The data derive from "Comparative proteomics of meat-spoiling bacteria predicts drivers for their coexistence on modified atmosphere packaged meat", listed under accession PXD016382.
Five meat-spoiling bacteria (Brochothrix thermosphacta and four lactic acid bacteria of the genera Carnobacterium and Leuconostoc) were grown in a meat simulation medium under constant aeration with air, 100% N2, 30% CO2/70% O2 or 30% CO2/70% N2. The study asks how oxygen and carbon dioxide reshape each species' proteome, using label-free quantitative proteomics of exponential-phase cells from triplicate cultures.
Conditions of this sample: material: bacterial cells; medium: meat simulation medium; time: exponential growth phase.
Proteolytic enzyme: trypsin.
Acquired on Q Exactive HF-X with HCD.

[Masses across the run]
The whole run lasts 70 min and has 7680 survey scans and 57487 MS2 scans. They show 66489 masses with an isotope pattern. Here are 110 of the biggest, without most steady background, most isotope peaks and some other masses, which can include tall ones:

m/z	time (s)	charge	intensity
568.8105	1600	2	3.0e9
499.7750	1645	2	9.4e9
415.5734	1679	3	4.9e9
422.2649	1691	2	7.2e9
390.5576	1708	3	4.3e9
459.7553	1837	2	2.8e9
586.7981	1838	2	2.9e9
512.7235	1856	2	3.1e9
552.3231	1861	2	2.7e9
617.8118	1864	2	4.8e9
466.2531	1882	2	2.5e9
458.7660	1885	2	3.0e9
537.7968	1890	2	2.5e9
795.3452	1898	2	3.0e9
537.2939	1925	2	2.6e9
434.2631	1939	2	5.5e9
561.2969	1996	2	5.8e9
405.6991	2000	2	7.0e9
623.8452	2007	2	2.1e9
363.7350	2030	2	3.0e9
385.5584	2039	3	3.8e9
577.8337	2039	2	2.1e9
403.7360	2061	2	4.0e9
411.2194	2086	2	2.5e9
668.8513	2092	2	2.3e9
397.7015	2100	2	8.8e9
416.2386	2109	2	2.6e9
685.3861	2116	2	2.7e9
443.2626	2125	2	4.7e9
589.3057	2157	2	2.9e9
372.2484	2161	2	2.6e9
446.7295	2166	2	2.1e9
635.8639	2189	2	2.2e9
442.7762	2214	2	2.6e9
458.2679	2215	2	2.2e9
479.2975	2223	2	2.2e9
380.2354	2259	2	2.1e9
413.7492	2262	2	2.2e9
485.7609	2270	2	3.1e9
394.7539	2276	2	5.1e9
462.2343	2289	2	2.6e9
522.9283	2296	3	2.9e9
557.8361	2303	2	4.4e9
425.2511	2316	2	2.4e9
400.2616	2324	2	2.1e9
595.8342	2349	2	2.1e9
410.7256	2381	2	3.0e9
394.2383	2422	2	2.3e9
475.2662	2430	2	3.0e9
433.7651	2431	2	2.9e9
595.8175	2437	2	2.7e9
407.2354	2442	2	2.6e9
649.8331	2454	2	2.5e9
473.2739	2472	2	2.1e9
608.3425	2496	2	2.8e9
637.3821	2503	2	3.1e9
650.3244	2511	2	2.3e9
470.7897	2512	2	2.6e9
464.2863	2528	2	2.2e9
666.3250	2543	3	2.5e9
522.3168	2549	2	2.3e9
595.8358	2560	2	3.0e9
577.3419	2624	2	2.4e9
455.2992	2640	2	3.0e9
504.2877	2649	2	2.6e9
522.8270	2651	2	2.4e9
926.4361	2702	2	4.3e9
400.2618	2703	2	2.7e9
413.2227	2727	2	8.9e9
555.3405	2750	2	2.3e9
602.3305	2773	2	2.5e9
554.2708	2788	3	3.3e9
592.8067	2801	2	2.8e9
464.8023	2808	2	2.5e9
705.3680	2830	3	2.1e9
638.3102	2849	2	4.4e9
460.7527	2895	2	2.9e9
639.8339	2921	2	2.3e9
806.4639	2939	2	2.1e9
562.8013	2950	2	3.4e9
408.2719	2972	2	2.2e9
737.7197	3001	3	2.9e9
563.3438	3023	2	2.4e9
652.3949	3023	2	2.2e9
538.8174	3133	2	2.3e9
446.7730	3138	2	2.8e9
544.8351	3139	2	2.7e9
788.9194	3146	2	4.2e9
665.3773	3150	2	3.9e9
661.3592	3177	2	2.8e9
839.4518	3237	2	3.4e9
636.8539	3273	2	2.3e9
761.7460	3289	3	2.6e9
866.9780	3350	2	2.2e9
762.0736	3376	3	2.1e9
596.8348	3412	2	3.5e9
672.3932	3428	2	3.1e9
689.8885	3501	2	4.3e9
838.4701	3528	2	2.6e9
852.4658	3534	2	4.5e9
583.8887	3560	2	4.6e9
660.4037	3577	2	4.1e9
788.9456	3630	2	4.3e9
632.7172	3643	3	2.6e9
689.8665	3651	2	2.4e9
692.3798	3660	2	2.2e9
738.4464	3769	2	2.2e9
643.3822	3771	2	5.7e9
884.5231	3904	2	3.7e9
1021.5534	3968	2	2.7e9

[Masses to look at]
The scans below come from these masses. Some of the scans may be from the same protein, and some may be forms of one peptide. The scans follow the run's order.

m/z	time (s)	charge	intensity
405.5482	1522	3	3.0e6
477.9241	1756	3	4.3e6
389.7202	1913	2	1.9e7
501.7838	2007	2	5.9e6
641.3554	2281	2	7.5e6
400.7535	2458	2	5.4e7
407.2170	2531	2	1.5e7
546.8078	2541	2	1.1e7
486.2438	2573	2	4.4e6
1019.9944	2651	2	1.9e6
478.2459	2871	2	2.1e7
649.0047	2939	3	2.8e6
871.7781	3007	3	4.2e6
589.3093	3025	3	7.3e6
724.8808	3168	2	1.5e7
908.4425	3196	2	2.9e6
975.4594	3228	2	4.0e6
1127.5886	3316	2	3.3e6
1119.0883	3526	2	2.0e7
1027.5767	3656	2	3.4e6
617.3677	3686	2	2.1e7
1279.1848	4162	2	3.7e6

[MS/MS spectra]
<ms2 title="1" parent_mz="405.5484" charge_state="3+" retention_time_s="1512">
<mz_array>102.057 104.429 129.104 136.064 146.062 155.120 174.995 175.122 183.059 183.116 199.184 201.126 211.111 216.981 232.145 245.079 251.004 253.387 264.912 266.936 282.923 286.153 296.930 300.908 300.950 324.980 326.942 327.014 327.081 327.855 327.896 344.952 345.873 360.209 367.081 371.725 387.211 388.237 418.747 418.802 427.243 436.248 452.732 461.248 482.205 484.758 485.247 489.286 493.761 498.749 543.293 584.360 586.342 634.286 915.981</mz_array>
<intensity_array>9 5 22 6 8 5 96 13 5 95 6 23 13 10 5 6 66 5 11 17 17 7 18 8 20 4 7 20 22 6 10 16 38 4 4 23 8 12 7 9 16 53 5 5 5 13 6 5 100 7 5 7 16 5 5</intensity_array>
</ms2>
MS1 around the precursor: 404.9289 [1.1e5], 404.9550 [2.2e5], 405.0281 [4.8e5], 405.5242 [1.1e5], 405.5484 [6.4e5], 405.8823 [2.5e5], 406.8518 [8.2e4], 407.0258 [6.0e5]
Peak assignments: [(175.122, "y1"), (232.145, "y2"), (388.237, "y4"), (489.286, "y5"), (586.342, "y6"), (371.725, "y7++"), (436.248, "y8++"), (493.761, "y9++"), (543.293, "y10++"), (427.243, "y8-H2O++"), (484.758, "y9-H2O++"), (485.247, "y9-NH3++"), (211.111, "b2-H2O"), (102.057, "a1"), (201.126, "a2")]
Suggested sequence: EVDERPTGVGR, probability 99%
Protein: NUDIX hydrolase (CNY62_00545, A0A1D2K2P5)

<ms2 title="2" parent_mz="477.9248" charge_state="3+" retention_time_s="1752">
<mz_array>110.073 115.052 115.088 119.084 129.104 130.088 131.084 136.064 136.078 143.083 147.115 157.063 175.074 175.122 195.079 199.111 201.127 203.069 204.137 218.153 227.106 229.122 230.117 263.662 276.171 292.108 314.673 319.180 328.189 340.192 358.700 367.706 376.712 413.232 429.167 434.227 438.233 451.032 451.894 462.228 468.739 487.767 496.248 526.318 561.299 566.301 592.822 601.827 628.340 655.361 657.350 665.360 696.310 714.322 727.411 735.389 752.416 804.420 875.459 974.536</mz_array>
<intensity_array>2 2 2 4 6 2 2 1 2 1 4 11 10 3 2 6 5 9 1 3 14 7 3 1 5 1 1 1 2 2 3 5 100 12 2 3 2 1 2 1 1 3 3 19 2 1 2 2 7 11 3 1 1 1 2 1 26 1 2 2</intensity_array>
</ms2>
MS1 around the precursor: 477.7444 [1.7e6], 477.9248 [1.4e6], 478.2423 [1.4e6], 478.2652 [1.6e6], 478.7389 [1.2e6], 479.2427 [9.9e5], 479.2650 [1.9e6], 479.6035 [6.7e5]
Peak assignments: [(147.115, "y1"), (229.122, "b2"), (413.232, "b4"), (526.318, "b5"), (130.088, "y1-NH3"), (201.127, "a2")]
Suggested sequence: IDLAIVDWMMPK, probability 85%; or something else, probability 15%
Protein: DNA-binding response regulator (CKN69_04485, A0A7Z8CZP6, Carnobacterium divergens)

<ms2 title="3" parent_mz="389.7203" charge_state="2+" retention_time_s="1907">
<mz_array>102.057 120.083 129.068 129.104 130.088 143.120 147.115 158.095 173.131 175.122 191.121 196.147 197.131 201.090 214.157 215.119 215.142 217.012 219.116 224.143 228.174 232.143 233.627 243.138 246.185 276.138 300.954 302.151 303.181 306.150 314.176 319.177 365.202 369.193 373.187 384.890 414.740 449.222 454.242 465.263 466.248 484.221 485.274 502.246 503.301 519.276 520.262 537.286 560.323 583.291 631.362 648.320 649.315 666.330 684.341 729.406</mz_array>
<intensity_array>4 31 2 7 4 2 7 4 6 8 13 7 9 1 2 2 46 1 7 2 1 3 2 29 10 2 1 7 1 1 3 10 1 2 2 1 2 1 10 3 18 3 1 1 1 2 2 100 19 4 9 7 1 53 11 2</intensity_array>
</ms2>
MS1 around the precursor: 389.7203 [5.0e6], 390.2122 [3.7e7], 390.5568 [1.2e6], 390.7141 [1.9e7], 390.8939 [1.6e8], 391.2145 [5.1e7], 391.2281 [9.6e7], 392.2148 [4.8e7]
Peak assignments: [(175.122, "y1"), (303.181, "y2"), (503.301, "y4"), (560.323, "y5"), (631.362, "y6"), (219.116, "b2"), (276.138, "b3"), (158.095, "y1-NH3"), (373.187, "y3-NH3"), (191.121, "a2"), (120.083, "imm. F")]
Suggested sequence: FAGISQR, probability 98%
Protein: Octanoyl-[GcvH]:protein N-octanoyltransferase (lipL, A0A1D2LSS1)

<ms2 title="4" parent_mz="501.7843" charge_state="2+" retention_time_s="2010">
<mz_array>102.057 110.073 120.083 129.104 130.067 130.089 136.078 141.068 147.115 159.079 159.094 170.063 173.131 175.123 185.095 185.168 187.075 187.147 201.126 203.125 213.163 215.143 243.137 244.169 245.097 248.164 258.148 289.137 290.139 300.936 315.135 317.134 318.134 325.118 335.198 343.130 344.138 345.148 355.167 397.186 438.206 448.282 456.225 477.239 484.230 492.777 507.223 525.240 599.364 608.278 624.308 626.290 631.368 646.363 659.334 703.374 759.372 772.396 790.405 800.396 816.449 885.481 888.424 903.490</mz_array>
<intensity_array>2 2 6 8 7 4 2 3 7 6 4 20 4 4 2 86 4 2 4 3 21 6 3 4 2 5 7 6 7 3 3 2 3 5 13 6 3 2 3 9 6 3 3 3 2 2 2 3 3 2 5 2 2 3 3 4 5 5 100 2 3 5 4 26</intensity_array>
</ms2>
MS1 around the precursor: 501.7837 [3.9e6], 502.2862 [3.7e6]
Peak assignments: none made
Suggested sequence: no reliable match

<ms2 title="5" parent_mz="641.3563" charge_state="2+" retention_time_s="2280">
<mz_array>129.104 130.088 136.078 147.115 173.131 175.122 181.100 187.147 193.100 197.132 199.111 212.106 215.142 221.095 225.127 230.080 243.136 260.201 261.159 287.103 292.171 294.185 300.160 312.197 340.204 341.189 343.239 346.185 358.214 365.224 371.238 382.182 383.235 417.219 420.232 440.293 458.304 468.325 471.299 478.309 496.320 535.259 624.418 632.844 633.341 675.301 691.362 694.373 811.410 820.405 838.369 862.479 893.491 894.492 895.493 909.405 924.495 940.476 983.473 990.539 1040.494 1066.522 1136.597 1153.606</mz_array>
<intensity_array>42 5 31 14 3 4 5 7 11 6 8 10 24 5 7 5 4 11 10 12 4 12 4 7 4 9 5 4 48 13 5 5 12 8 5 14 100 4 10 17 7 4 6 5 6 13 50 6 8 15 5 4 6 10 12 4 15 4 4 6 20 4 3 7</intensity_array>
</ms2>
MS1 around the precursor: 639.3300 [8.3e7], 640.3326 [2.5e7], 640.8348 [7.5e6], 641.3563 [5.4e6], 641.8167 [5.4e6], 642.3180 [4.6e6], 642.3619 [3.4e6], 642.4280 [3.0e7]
Peak assignments: [(147.115, "y1"), (261.159, "y2"), (358.214, "y3"), (471.299, "y4"), (862.479, "y7"), (990.539, "y8"), (1153.606, "y9"), (292.171, "b2"), (420.232, "b3"), (535.259, "b4"), (811.410, "b6"), (924.495, "b7"), (129.104, "y1-H2O"), (130.088, "y1-NH3"), (340.204, "y3-H2O"), (341.189, "y3-NH3"), (632.844, "precursor-NH3++"), (136.078, "imm. Y"), (633.341, "precursor-NH3++ 13C")]
Suggested sequence: KYQDYILPNK, probability 99%
Protein: Lipoprotein (CNY62_08220, A0A1D2KKT3)

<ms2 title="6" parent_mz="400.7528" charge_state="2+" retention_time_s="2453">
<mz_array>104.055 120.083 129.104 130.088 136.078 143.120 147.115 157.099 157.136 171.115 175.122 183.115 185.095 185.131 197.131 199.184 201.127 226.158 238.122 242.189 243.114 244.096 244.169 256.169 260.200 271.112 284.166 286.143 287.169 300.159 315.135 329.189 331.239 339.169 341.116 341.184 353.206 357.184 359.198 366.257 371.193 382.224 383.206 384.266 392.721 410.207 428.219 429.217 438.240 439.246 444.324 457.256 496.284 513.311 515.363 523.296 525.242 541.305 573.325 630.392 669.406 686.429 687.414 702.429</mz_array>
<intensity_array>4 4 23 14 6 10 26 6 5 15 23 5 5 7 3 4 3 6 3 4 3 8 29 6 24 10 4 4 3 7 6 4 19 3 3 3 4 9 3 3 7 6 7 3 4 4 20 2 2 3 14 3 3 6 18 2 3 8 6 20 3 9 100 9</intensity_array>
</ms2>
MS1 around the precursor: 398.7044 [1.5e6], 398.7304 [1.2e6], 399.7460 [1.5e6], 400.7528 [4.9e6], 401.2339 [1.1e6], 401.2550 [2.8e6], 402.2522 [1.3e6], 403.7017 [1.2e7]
Peak assignments: [(147.115, "y1"), (260.200, "y2"), (331.239, "y3"), (515.363, "y5"), (630.392, "y6"), (171.115, "b2"), (286.143, "b3"), (541.305, "b6"), (129.104, "y1-H2O"), (130.088, "y1-NH3"), (242.189, "y2-H2O"), (384.266, "y4-H2O"), (523.296, "b6-H2O"), (143.120, "a2"), (513.311, "a6"), (256.169, "int(IAA)"), (300.159, "int(DIA)")]
Suggested sequence: GLDIAAIK, probability 75%; or something else, probability 25%
Protein: DNA-directed RNA polymerase subunit beta' (rpoC, A0AAW9JXY1, Carnobacterium maltaromaticum), if the peptide is right

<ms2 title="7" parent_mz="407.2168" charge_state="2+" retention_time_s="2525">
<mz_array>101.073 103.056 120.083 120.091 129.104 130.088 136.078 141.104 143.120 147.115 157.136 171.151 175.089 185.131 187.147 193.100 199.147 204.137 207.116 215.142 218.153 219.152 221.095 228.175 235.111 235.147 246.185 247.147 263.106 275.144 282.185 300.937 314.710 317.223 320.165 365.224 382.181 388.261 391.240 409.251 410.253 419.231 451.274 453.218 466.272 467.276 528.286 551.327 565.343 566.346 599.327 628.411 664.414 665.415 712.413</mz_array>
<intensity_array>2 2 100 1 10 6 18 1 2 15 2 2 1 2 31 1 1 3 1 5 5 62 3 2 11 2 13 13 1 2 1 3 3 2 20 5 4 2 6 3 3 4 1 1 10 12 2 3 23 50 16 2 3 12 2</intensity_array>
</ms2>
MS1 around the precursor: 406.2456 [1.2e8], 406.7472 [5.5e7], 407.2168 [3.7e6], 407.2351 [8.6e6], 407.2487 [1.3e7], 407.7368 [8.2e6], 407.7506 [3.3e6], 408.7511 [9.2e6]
Peak assignments: [(147.115, "y1"), (204.137, "y2"), (317.223, "y3"), (388.261, "y4"), (551.327, "y5"), (263.106, "b2"), (129.104, "y1-H2O"), (130.088, "y1-NH3"), (235.111, "a2"), (382.181, "int(FYA)"), (120.083, "imm. F"), (136.078, "imm. Y")]
Suggested sequence: DFYAIGK, probability 95%
Protein: Octanoyl-[GcvH]:protein N-octanoyltransferase (lipL, A0A1D2LSS1)
Probably co-isolated: FVVGYVK/2 at m/z 406.25, with y2 246.185, b2 247.147, y3 409.251, y4 466.272, y5 565.343, y6 664.414

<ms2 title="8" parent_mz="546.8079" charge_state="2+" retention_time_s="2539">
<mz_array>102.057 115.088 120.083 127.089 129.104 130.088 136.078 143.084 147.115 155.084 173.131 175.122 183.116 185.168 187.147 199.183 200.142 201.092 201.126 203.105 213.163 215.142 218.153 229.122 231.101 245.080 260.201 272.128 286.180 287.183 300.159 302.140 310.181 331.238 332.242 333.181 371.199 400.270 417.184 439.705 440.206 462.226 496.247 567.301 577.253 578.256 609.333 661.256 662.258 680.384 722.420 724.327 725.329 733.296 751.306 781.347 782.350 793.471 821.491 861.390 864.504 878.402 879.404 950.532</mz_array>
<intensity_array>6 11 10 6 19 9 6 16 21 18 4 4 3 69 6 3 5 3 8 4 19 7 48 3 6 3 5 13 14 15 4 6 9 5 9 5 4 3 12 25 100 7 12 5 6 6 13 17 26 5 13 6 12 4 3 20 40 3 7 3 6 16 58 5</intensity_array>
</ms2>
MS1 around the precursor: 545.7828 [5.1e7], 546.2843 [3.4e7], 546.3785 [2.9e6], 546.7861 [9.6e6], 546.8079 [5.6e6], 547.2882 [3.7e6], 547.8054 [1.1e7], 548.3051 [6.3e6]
Peak assignments: [(147.115, "y1"), (310.181, "y2"), (496.247, "y4"), (609.333, "y5"), (722.420, "y6"), (821.491, "y7"), (950.532, "y8"), (143.084, "b2"), (272.128, "b3"), (371.199, "b4"), (129.104, "y1-H2O"), (130.088, "y1-NH3"), (115.088, "a2"), (102.057, "imm. E"), (136.078, "imm. Y")]
Suggested sequence: AAEVIIGEYK, probability 99%
Protein: N-acetyltransferase (CNY62_00750, A0A1D2LUK0)
Probably co-isolated: VLPGFDEDAK/2 at m/z 545.78, with b2 213.163, y2 218.153, y3 333.181, y4 462.226, y5 577.253, y6 724.327, y7 781.347, y8 878.402

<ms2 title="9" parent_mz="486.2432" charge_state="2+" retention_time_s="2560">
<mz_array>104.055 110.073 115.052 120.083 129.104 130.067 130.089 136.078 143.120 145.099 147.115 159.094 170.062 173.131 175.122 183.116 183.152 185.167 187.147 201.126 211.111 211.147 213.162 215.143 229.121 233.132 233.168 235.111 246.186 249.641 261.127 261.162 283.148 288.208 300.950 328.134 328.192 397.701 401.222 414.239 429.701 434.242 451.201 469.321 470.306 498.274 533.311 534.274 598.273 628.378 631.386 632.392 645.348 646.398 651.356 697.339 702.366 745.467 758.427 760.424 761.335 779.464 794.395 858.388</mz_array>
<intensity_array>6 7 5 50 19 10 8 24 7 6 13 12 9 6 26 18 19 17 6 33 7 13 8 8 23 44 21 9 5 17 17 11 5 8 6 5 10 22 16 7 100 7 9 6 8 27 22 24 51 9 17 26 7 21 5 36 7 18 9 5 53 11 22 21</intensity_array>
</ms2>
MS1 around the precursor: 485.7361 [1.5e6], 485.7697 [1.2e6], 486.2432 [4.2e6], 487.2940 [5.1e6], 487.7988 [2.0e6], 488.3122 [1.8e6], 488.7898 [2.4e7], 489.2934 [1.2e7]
Peak assignments: [(175.122, "y1"), (451.201, "y3"), (598.273, "y4"), (761.335, "y5"), (858.388, "y6"), (429.701, "y6++"), (211.147, "b2"), (534.274, "y4-CH4SO"), (697.339, "y5-CH4SO"), (794.395, "y6-CH4SO"), (397.701, "y6-CH4SO++"), (183.152, "a2"), (104.055, "imm. M"), (120.083, "imm. F"), (136.078, "imm. Y")]
Suggested sequence: LPYFM[Oxidation]ER, probability 99%
Protein: Octanoyl-[GcvH]:protein N-octanoyltransferase (lipL, A0A1D2LSS1)

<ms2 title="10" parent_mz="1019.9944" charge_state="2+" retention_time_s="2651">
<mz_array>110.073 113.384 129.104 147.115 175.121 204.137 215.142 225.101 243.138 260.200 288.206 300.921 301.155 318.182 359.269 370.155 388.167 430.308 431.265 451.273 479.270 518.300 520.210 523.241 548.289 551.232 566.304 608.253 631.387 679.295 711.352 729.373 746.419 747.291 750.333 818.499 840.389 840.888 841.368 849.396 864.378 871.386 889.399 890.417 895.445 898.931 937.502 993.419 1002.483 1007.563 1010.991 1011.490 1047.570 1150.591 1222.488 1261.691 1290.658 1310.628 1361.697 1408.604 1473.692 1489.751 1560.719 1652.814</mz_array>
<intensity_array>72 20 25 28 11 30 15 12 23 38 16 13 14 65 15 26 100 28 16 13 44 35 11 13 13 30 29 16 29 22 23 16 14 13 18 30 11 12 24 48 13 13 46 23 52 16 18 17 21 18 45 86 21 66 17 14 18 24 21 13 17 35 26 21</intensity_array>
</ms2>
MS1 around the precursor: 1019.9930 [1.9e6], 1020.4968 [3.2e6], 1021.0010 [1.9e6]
Peak assignments: [(147.115, "y1"), (204.137, "y2"), (318.182, "y3"), (431.265, "y4"), (518.300, "y5"), (631.387, "y6"), (746.419, "y7"), (1150.591, "y11"), (1310.628, "y12"), (1473.692, "y13"), (1560.719, "y14"), (849.396, "y15++"), (898.931, "y16++"), (243.138, "b2"), (479.270, "b4"), (566.304, "b5"), (729.373, "b6"), (889.399, "b7"), (1408.604, "b12"), (129.104, "y1-H2O"), (301.155, "y3-NH3"), (840.389, "y15-H2O++"), (840.888, "y15-NH3++"), (890.417, "y16-NH3++"), (548.289, "b5-H2O"), (711.352, "b6-H2O"), (871.386, "b7-H2O"), (215.142, "a2"), (451.273, "a4"), (1010.991, "precursor-H2O++"), (1011.490, "precursor-NH3++"), (225.101, "int(HS)"), (370.155, "int(HSY-H2O)"), (388.167, "int(HSY)"), (520.210, "int(PGSYD)"), (110.073, "imm. H")]
Suggested sequence: EIVHSYC[Carbamidomethyl]PGSYDLSINGK, probability 99%
Protein: Octanoyl-[GcvH]:protein N-octanoyltransferase (lipL, A0A1D2LSS1)

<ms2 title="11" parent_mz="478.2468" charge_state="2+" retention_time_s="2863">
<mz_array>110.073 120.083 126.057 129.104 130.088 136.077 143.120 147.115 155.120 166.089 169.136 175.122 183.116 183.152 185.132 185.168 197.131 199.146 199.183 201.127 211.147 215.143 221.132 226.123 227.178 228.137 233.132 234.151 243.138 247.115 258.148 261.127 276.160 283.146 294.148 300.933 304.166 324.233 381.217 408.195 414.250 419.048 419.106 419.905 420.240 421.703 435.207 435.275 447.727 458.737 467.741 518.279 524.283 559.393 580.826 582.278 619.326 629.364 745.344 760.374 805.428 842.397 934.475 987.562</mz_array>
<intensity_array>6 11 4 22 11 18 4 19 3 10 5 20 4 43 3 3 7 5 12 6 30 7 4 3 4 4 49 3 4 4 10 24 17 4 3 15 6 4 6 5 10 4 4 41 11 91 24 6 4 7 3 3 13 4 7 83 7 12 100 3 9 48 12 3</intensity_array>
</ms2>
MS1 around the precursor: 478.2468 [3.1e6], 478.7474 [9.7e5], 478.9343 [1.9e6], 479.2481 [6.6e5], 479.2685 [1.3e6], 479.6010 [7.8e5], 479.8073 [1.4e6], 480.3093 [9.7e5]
Relative to scan 9, this peptide measures about 15.99 Da lighter. The peaks in common include scan 9's b2 and y1. Moved by the same mass, divided by the ion's charge: scan 9's y3 to 435.207, y4 to 582.278, y5 to 745.344, y6 to 842.397, y6++ to 421.703.
Peak assignments: [(175.122, "y1"), (304.166, "y2"), (435.207, "y3"), (582.278, "y4"), (745.344, "y5"), (842.397, "y6"), (421.703, "y6++"), (211.147, "b2"), (183.152, "a2"), (233.132, "int(PY-CO)"), (261.127, "int(PY)"), (408.195, "int(PYF)"), (120.083, "imm. F"), (136.077, "imm. Y")]
Suggested sequence: LPYFMER, probability 99%
Protein: Octanoyl-[GcvH]:protein N-octanoyltransferase (lipL, A0A1D2LSS1)

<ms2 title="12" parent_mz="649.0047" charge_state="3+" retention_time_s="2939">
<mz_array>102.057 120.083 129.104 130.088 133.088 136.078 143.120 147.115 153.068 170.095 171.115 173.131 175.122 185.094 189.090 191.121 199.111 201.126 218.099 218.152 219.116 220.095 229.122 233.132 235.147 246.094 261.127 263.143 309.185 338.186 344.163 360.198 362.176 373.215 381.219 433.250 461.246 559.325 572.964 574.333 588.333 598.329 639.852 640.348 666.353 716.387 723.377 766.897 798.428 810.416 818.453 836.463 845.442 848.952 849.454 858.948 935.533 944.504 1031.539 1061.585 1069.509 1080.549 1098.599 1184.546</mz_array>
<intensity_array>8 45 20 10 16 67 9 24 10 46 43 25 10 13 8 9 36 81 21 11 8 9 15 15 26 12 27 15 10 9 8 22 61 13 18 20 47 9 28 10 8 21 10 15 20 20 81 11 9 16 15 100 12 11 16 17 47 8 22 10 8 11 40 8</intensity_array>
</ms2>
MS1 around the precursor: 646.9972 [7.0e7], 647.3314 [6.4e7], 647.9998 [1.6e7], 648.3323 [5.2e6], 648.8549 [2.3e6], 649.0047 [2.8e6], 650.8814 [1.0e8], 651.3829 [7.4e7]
Peak assignments: [(175.122, "y1"), (338.186, "y2"), (588.333, "y4"), (716.387, "y5"), (845.442, "y6"), (944.504, "y7"), (1031.539, "y8"), (766.897, "y13++"), (810.416, "y14++"), (858.948, "y15++"), (572.964, "y15+++"), (229.122, "b2"), (201.126, "a2"), (102.057, "imm. E"), (136.078, "imm. Y")]
Suggested sequence: DIPSTADTLSVEQHLYR, probability 99%
Protein: TetR/AcrR family transcriptional regulator (CNY62_00560, A0A1D2LYN6)
Probably co-isolated: TPYVIGGLDYAK/2 at m/z 648.86, with y1 147.115, b2 199.111, y2 218.152, b3 362.176, y3 381.219, b4 461.246, b5 574.333, y6 666.353, y7 723.377, y8 836.463, y9 935.533, y10 1098.599

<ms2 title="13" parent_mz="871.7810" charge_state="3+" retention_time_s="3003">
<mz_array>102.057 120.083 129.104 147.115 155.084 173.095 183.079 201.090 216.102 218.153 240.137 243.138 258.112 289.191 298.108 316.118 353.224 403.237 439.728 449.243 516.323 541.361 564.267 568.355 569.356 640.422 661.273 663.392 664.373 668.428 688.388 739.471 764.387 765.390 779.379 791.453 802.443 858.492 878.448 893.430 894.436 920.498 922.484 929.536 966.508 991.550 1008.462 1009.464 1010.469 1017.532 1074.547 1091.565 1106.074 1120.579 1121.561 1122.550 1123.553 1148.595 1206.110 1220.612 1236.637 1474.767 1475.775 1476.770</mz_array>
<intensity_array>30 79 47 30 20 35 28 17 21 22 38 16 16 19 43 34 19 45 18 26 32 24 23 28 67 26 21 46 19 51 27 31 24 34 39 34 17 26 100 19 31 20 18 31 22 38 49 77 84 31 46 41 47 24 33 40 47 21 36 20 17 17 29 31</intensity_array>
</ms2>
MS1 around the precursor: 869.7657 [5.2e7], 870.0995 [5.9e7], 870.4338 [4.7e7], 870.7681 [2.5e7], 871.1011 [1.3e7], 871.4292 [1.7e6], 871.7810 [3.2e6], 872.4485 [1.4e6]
Peak assignments: [(147.115, "y1"), (218.153, "y2"), (403.237, "y4"), (516.323, "y5"), (663.392, "y6"), (1091.565, "y10"), (1148.595, "y11"), (564.267, "b5"), (966.508, "b8"), (1106.074, "b20++"), (129.104, "y1-H2O"), (1074.547, "y10-NH3"), (102.057, "imm. E"), (120.083, "imm. F")]
Suggested sequence: TDSLFVRFNVDNGGEIGEFIANAK, probability 90%
Protein: Uncharacterized protein (MX635_06240, A0AAW8RCN1, Carnobacterium divergens)

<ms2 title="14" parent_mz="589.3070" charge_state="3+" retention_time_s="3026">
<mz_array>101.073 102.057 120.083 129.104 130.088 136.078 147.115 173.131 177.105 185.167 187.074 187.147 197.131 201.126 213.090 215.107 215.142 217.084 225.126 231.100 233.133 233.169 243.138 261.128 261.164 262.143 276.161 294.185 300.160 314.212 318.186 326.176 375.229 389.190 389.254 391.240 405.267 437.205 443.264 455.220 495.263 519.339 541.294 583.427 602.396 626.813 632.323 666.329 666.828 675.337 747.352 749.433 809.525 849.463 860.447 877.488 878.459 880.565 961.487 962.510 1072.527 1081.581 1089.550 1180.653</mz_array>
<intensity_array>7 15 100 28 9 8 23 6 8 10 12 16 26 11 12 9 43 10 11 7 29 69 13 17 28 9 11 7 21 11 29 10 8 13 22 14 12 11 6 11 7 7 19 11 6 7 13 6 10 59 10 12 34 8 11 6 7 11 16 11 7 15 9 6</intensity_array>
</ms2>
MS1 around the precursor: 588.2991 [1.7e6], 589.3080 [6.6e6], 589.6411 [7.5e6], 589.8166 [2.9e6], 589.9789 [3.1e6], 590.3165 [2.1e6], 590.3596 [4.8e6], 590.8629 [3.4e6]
Peak assignments: [(147.115, "y1"), (294.185, "y2"), (495.263, "y4"), (632.323, "y5"), (747.352, "y6"), (961.487, "y8"), (1089.550, "y9"), (626.813, "y10++"), (675.337, "y11++"), (261.164, "b2"), (318.186, "b3"), (129.104, "y1-H2O"), (130.088, "y1-NH3"), (1072.527, "y9-NH3"), (666.329, "y11-H2O++"), (666.828, "y11-NH3++"), (233.169, "a2"), (187.147, "int(TL-CO)"), (197.131, "int(VP)"), (215.142, "int(TL)"), (233.133, "int(PY-CO)"), (261.128, "int(PY)"), (389.190, "int(PYQ)"), (101.073, "imm. Q"), (120.083, "imm. F"), (136.078, "imm. Y")]
Suggested sequence: FLGVPYQTLDHSNFK, probability 90%
Protein: NUDIX hydrolase (CNY62_00545, A0A1D2K2P5)
Probably co-isolated: ELETIVGFQTEKPFK/3 at m/z 589.33, with b2 243.138, y3 391.240, y4 519.339, y6 749.433, y7 877.488, y9 1081.581, y10 1180.653

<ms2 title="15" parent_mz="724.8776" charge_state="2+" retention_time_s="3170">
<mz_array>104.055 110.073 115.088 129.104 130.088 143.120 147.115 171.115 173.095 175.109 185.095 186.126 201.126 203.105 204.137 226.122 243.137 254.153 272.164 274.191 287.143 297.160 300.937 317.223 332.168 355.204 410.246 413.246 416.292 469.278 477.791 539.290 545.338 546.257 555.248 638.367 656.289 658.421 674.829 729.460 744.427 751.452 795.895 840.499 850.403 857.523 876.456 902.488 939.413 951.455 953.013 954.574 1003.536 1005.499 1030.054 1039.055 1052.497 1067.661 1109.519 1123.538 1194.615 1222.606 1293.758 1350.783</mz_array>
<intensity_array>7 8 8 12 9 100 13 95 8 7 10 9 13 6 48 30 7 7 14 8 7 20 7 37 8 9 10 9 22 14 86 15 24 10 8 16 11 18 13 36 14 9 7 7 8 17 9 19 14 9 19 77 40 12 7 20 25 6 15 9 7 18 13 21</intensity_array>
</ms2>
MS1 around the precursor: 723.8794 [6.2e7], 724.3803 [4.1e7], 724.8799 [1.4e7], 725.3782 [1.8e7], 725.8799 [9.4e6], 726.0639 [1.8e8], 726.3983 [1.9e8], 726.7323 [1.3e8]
Peak assignments: none made
Suggested sequence: not identified

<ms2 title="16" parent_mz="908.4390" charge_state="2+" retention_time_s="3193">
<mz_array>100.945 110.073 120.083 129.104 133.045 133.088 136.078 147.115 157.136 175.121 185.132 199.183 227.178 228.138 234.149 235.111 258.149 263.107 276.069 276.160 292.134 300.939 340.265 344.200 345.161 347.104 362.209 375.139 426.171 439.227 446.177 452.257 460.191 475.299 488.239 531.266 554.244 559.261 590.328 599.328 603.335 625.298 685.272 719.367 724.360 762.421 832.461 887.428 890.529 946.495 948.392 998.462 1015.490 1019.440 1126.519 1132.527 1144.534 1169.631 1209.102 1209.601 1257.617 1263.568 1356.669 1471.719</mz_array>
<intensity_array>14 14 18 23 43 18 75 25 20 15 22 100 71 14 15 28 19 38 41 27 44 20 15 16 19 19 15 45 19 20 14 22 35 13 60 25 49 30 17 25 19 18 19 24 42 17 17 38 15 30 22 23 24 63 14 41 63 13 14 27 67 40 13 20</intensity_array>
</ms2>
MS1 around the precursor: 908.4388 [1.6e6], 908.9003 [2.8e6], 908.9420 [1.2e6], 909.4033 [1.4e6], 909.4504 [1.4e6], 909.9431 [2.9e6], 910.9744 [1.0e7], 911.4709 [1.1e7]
Peak assignments: [(147.115, "y1"), (276.160, "y2"), (439.227, "y3"), (724.360, "y6"), (887.428, "y7"), (1015.490, "y8"), (1144.534, "y9"), (1257.617, "y10"), (1471.719, "y12"), (185.132, "b2"), (345.161, "b3"), (460.191, "b4"), (559.261, "b5"), (129.104, "y1-H2O"), (258.149, "y2-H2O"), (998.462, "y8-NH3"), (1126.519, "y9-H2O"), (1132.527, "b10-NH3"), (157.136, "a2"), (531.266, "a5"), (375.139, "int(C[Carbamidomethyl]DV)"), (446.177, "int(AC[Carbamidomethyl]DV)"), (133.045, "imm. C(cam)"), (136.078, "imm. Y")]
Suggested sequence: LAC[Carbamidomethyl]DVLEQYGIDYEK, probability 99%
Protein: N5-carboxyaminoimidazole ribonucleotide mutase (purE, A0A1D2M095)

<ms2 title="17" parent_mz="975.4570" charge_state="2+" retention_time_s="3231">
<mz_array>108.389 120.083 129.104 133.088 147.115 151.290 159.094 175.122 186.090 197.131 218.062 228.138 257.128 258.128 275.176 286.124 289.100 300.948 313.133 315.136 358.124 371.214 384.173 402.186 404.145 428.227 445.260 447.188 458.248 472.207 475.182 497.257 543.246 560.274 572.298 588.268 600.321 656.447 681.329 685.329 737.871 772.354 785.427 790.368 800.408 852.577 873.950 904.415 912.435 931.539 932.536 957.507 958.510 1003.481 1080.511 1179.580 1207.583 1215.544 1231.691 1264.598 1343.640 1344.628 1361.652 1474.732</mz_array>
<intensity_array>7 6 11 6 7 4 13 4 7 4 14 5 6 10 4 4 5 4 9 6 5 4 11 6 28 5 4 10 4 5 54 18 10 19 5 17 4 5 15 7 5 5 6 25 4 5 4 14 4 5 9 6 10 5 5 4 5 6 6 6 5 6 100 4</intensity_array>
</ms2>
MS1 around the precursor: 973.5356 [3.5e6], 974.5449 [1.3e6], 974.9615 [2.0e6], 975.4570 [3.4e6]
Peak assignments: [(147.115, "y1"), (790.368, "y7"), (904.415, "y8"), (1003.481, "y9"), (1207.583, "y11"), (1264.598, "y12"), (1361.652, "y13"), (681.329, "y13++"), (1474.732, "y14"), (737.871, "y14++"), (218.062, "b2"), (404.145, "b3"), (475.182, "b4"), (588.268, "b5"), (685.329, "b6"), (129.104, "y1-H2O"), (772.354, "y7-H2O"), (1343.640, "y13-H2O"), (1344.628, "y13-NH3"), (447.188, "a4"), (560.274, "a5"), (258.128, "int(WA)"), (371.214, "int(WAL)"), (458.248, "int(FVNP)"), (120.083, "imm. F"), (159.094, "imm. W")]
Suggested sequence: GC[Carbamidomethyl]WALPGGFVNPNESTDK with an M+1 precursor, probability 99%
Protein: NUDIX hydrolase (CNY62_00545, A0A1D2K2P5)

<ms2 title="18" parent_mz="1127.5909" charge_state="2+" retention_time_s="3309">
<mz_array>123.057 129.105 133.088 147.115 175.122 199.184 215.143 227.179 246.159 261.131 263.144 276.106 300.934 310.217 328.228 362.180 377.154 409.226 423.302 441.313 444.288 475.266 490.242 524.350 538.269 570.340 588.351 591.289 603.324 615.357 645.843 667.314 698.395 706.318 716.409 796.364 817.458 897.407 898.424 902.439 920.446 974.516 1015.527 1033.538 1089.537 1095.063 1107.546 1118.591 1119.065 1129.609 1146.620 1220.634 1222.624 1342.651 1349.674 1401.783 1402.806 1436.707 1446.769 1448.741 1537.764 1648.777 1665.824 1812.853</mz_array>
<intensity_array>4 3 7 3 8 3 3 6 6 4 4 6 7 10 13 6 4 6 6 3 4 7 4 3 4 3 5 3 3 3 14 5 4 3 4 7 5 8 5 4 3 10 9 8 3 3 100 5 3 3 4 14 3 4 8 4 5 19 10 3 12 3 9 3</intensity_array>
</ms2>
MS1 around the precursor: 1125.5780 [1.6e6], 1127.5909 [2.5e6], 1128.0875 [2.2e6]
Peak assignments: [(175.122, "y1"), (246.159, "y2"), (409.226, "y3"), (538.269, "y4"), (667.314, "y5"), (796.364, "y6"), (897.407, "y7"), (1107.546, "y9"), (1220.634, "y10"), (1349.674, "y11"), (1436.707, "y12"), (1537.764, "y13"), (1665.824, "y14"), (1812.853, "y15"), (227.179, "b2"), (328.228, "b3"), (441.313, "b4"), (588.351, "b5"), (716.409, "b6"), (817.458, "b7"), (1033.538, "b9"), (1146.620, "b10"), (1089.537, "y9-H2O"), (1648.777, "y14-NH3"), (898.424, "y15-NH3++"), (310.217, "b3-H2O"), (423.302, "b4-H2O"), (524.350, "b5-CH4SO"), (570.340, "b5-H2O"), (698.395, "b6-H2O"), (1015.527, "b9-H2O"), (1129.609, "b10-NH3"), (199.184, "a2"), (215.143, "int(LT)"), (261.131, "int(LM[Oxidation])"), (276.106, "int(M[Oxidation]Q)"), (362.180, "int(TLM[Oxidation])"), (377.154, "int(M[Oxidation]QT)"), (475.266, "int(LTLM[Oxidation])"), (490.242, "int(TLM[Oxidation]Q)")]
Suggested sequence: LLTLM[Oxidation]QTSEIPLTEEEYAR with an M+1 precursor, probability 99%
Protein: Octanoyl-[GcvH]:protein N-octanoyltransferase (lipL, A0A1D2LSS1)

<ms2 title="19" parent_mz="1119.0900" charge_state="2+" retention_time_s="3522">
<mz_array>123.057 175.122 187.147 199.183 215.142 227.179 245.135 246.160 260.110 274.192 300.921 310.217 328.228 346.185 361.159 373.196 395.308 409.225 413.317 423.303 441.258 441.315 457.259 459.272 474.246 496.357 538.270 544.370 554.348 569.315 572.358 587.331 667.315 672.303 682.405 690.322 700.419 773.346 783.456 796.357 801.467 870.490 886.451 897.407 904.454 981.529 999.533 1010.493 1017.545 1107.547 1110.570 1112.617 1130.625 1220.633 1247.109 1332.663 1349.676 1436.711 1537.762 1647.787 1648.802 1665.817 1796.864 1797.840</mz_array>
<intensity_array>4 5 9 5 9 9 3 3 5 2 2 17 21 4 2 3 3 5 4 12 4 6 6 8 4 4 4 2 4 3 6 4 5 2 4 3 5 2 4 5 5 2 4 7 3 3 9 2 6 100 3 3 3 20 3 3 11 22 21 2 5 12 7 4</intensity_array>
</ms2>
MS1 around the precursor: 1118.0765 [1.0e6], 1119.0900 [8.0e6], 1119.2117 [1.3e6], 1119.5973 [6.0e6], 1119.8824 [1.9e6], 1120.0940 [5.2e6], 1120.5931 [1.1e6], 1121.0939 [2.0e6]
Peak assignments: [(175.122, "y1"), (246.160, "y2"), (409.225, "y3"), (538.270, "y4"), (667.315, "y5"), (796.357, "y6"), (897.407, "y7"), (1010.493, "y8"), (1107.547, "y9"), (1220.633, "y10"), (1349.676, "y11"), (1436.711, "y12"), (1537.762, "y13"), (1665.817, "y14"), (1796.864, "y15"), (227.179, "b2"), (328.228, "b3"), (441.315, "b4"), (572.358, "b5"), (700.419, "b6"), (801.467, "b7"), (1017.545, "b9"), (1130.625, "b10"), (1332.663, "y11-NH3"), (1648.802, "y14-NH3"), (310.217, "b3-H2O"), (423.303, "b4-H2O"), (554.348, "b5-H2O"), (682.405, "b6-H2O"), (783.456, "b7-H2O"), (870.490, "b8-H2O"), (999.533, "b9-H2O"), (1112.617, "b10-H2O"), (199.183, "a2"), (413.317, "a4"), (1110.570, "precursor-NH3++"), (187.147, "int(LT-CO)"), (215.142, "int(LT)"), (245.135, "int(LM)"), (260.110, "int(MQ)"), (346.185, "int(TLM)"), (361.159, "int(MQT)"), (373.196, "int(LMQ)"), (459.272, "int(LTLM)"), (474.246, "int(TLMQ)")]
Suggested sequence: LLTLMQTSEIPLTEEEYAR, probability 99%
Protein: Octanoyl-[GcvH]:protein N-octanoyltransferase (lipL, A0A1D2LSS1)

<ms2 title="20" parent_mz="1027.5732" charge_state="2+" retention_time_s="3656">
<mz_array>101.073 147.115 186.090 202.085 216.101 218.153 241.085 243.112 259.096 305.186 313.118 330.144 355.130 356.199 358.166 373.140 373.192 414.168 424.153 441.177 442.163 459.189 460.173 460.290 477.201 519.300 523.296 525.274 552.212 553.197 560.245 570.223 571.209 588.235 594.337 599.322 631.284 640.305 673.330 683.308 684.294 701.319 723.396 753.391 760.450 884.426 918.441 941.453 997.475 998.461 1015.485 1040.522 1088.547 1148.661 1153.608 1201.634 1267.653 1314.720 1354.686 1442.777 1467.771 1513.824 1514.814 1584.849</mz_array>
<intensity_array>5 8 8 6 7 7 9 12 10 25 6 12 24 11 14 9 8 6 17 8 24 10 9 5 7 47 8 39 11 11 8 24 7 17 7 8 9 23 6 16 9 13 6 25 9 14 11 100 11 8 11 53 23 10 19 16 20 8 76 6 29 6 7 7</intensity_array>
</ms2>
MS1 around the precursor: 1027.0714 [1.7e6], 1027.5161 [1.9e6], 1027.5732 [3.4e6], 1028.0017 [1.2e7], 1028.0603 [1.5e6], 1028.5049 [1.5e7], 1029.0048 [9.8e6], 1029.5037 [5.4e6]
Peak assignments: [(460.290, "y4"), (918.441, "y8"), (1088.547, "y10"), (1201.634, "y11"), (1314.720, "y12"), (1442.777, "y13"), (1513.824, "y14"), (1584.849, "y15"), (186.090, "b2"), (243.112, "b3"), (356.199, "b4"), (523.296, "b6-NH3"), (594.337, "b7-NH3"), (101.073, "imm. Q")]
Suggested sequence: NAGLLAAQILGINDNDIATR with an M+1 precursor, probability 90%
Protein: N5-carboxyaminoimidazole ribonucleotide mutase (purE, A0A1D2M095)

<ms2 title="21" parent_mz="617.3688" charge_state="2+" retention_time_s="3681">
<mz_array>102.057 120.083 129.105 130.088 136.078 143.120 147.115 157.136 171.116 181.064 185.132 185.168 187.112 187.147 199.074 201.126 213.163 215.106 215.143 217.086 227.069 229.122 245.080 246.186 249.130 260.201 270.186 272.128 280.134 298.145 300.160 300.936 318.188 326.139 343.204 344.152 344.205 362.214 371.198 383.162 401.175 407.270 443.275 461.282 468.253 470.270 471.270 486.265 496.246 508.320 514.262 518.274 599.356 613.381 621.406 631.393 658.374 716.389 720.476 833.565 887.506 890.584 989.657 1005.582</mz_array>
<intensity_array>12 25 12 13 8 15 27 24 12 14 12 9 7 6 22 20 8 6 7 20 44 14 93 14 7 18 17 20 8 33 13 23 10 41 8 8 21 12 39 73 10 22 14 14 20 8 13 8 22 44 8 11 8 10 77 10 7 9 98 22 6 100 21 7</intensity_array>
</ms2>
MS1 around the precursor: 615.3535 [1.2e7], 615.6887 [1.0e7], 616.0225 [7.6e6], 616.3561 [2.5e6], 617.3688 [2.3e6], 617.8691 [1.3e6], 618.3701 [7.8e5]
Peak assignments: [(147.115, "y1"), (260.201, "y2"), (407.270, "y3"), (508.320, "y4"), (621.406, "y5"), (720.476, "y6"), (833.565, "y7"), (890.584, "y8"), (989.657, "y9"), (245.080, "b2"), (344.152, "b3"), (401.175, "b4"), (514.262, "b5"), (129.105, "y1-H2O"), (130.088, "y1-NH3"), (227.069, "b2-H2O"), (326.139, "b3-H2O"), (383.162, "b4-H2O"), (496.246, "b5-H2O"), (102.057, "a1"), (217.086, "a2"), (486.265, "a5"), (143.120, "int(GL-CO)"), (171.116, "int(GL)"), (185.168, "int(LV-CO)"), (187.112, "int(DV-CO)"), (187.147, "int(LT-CO)"), (213.163, "int(LV)"), (215.106, "int(DV)"), (215.143, "int(LT)"), (270.186, "int(VGL)"), (272.128, "int(DVG)"), (344.205, "int(LTF-H2O)"), (362.214, "int(LTF)"), (461.282, "int(VLTF)"), (120.083, "imm. F")]
Suggested sequence: EDVGLVLTFIK, probability 99%
Protein: N-acetyltransferase (CNY62_00750, A0A1D2LUK0)

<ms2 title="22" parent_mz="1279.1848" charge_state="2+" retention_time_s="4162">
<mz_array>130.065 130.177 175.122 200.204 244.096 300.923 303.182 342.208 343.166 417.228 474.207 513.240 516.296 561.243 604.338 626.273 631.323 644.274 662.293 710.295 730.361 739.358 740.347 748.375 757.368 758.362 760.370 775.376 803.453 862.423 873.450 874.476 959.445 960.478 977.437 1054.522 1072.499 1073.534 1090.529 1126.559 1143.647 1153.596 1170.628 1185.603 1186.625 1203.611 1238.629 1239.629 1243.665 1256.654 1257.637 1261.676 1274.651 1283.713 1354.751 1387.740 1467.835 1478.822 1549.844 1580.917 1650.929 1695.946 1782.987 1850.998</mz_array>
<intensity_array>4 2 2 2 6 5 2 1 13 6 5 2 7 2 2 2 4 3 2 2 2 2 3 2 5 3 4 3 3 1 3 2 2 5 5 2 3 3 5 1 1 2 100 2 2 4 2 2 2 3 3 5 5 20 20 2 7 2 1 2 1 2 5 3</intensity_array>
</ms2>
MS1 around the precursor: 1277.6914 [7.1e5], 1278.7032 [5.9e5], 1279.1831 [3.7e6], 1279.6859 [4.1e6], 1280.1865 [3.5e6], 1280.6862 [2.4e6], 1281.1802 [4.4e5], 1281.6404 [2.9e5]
Peak assignments: [(175.122, "y1"), (303.182, "y2"), (417.228, "y3"), (516.296, "y4"), (631.323, "y5"), (760.370, "y6"), (873.450, "y7"), (960.478, "y8"), (1170.628, "y10"), (1283.713, "y11"), (1354.751, "y12"), (1467.835, "y13"), (1580.917, "y14"), (1695.946, "y15"), (1782.987, "y16"), (244.096, "b2"), (343.166, "b3"), (474.207, "b4"), (561.243, "b5"), (662.293, "b6"), (775.376, "b7"), (977.437, "b9"), (1090.529, "b10"), (1203.611, "b11"), (1274.651, "b12"), (1387.740, "b13"), (1153.596, "y10-NH3"), (644.274, "b6-H2O"), (757.368, "b7-H2O"), (1185.603, "b11-H2O"), (1257.637, "b12-NH3"), (342.208, "int(DLL)")]
Suggested sequence: NEVMSTLSDLLAIPLSLEDVNQR, probability 99%
Protein: Octanoyl-[GcvH]:protein N-octanoyltransferase (lipL, A0A1D2LSS1)

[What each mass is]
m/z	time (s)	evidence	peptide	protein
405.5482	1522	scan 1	EVDERPTGVGR	NUDIX hydrolase (A0A1D2K2P5)
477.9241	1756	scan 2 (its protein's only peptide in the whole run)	IDLAIVDWMMPK	DNA-binding response regulator (A0A7Z8CZP6) (rests on one peptide)
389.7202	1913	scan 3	FAGISQR	lipL
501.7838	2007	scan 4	unknown	-
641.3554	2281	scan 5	KYQDYILPNK	Lipoprotein (A0A1D2KKT3)
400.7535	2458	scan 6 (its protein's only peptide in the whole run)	GLDIAAIK (uncertain)	rpoC, if the peptide is right (rests on one peptide)
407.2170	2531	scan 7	DFYAIGK	lipL
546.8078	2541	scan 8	AAEVIIGEYK	N-acetyltransferase (A0A1D2LUK0)
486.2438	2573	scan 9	LPYFM[Oxidation]ER	lipL
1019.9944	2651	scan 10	EIVHSYC[Carbamidomethyl]PGSYDLSINGK	lipL
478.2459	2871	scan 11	LPYFMER	lipL
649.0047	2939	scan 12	DIPSTADTLSVEQHLYR	TetR/AcrR family transcriptional regulator (A0A1D2LYN6)
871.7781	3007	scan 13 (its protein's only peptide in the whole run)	TDSLFVRFNVDNGGEIGEFIANAK	Uncharacterized protein (A0AAW8RCN1) (rests on one peptide)
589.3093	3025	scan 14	FLGVPYQTLDHSNFK	NUDIX hydrolase (A0A1D2K2P5)
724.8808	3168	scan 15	unknown	-
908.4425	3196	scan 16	LAC[Carbamidomethyl]DVLEQYGIDYEK	purE
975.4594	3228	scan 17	GC[Carbamidomethyl]WALPGGFVNPNESTDK with an M+1 precursor	NUDIX hydrolase (A0A1D2K2P5)
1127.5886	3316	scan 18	LLTLM[Oxidation]QTSEIPLTEEEYAR with an M+1 precursor	lipL
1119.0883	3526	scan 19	LLTLMQTSEIPLTEEEYAR	lipL
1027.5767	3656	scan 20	NAGLLAAQILGINDNDIATR with an M+1 precursor	purE
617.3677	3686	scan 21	EDVGLVLTFIK	N-acetyltransferase (A0A1D2LUK0)
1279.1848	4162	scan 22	NEVMSTLSDLLAIPLSLEDVNQR	lipL

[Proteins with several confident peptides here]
- Scans 1, 14 and 17: 3 peptides of NUDIX hydrolase (CNY62_00545, A0A1D2K2P5). These scans cover residues 69-86, 228-242 and 251-261 of its 274 residues.
- Scans 3, 7, 9, 10, 11, 18, 19 and 22: 6 peptides of Octanoyl-[GcvH]:protein N-octanoyltransferase (lipL, A0A1D2LSS1). These scans cover residues 141-158, 160-166, 193-199 and 213-261 of its 272 residues.
- Scans 8 and 21: 2 peptides of N-acetyltransferase (CNY62_00750, A0A1D2LUK0). These scans cover residues 14-24 and 52-61 of its 165 residues.
- Scans 16 and 20: 2 peptides of N5-carboxyaminoimidazole ribonucleotide mutase (purE, A0A1D2M095). These scans cover residues 20-34 and 123-142 of its 162 residues.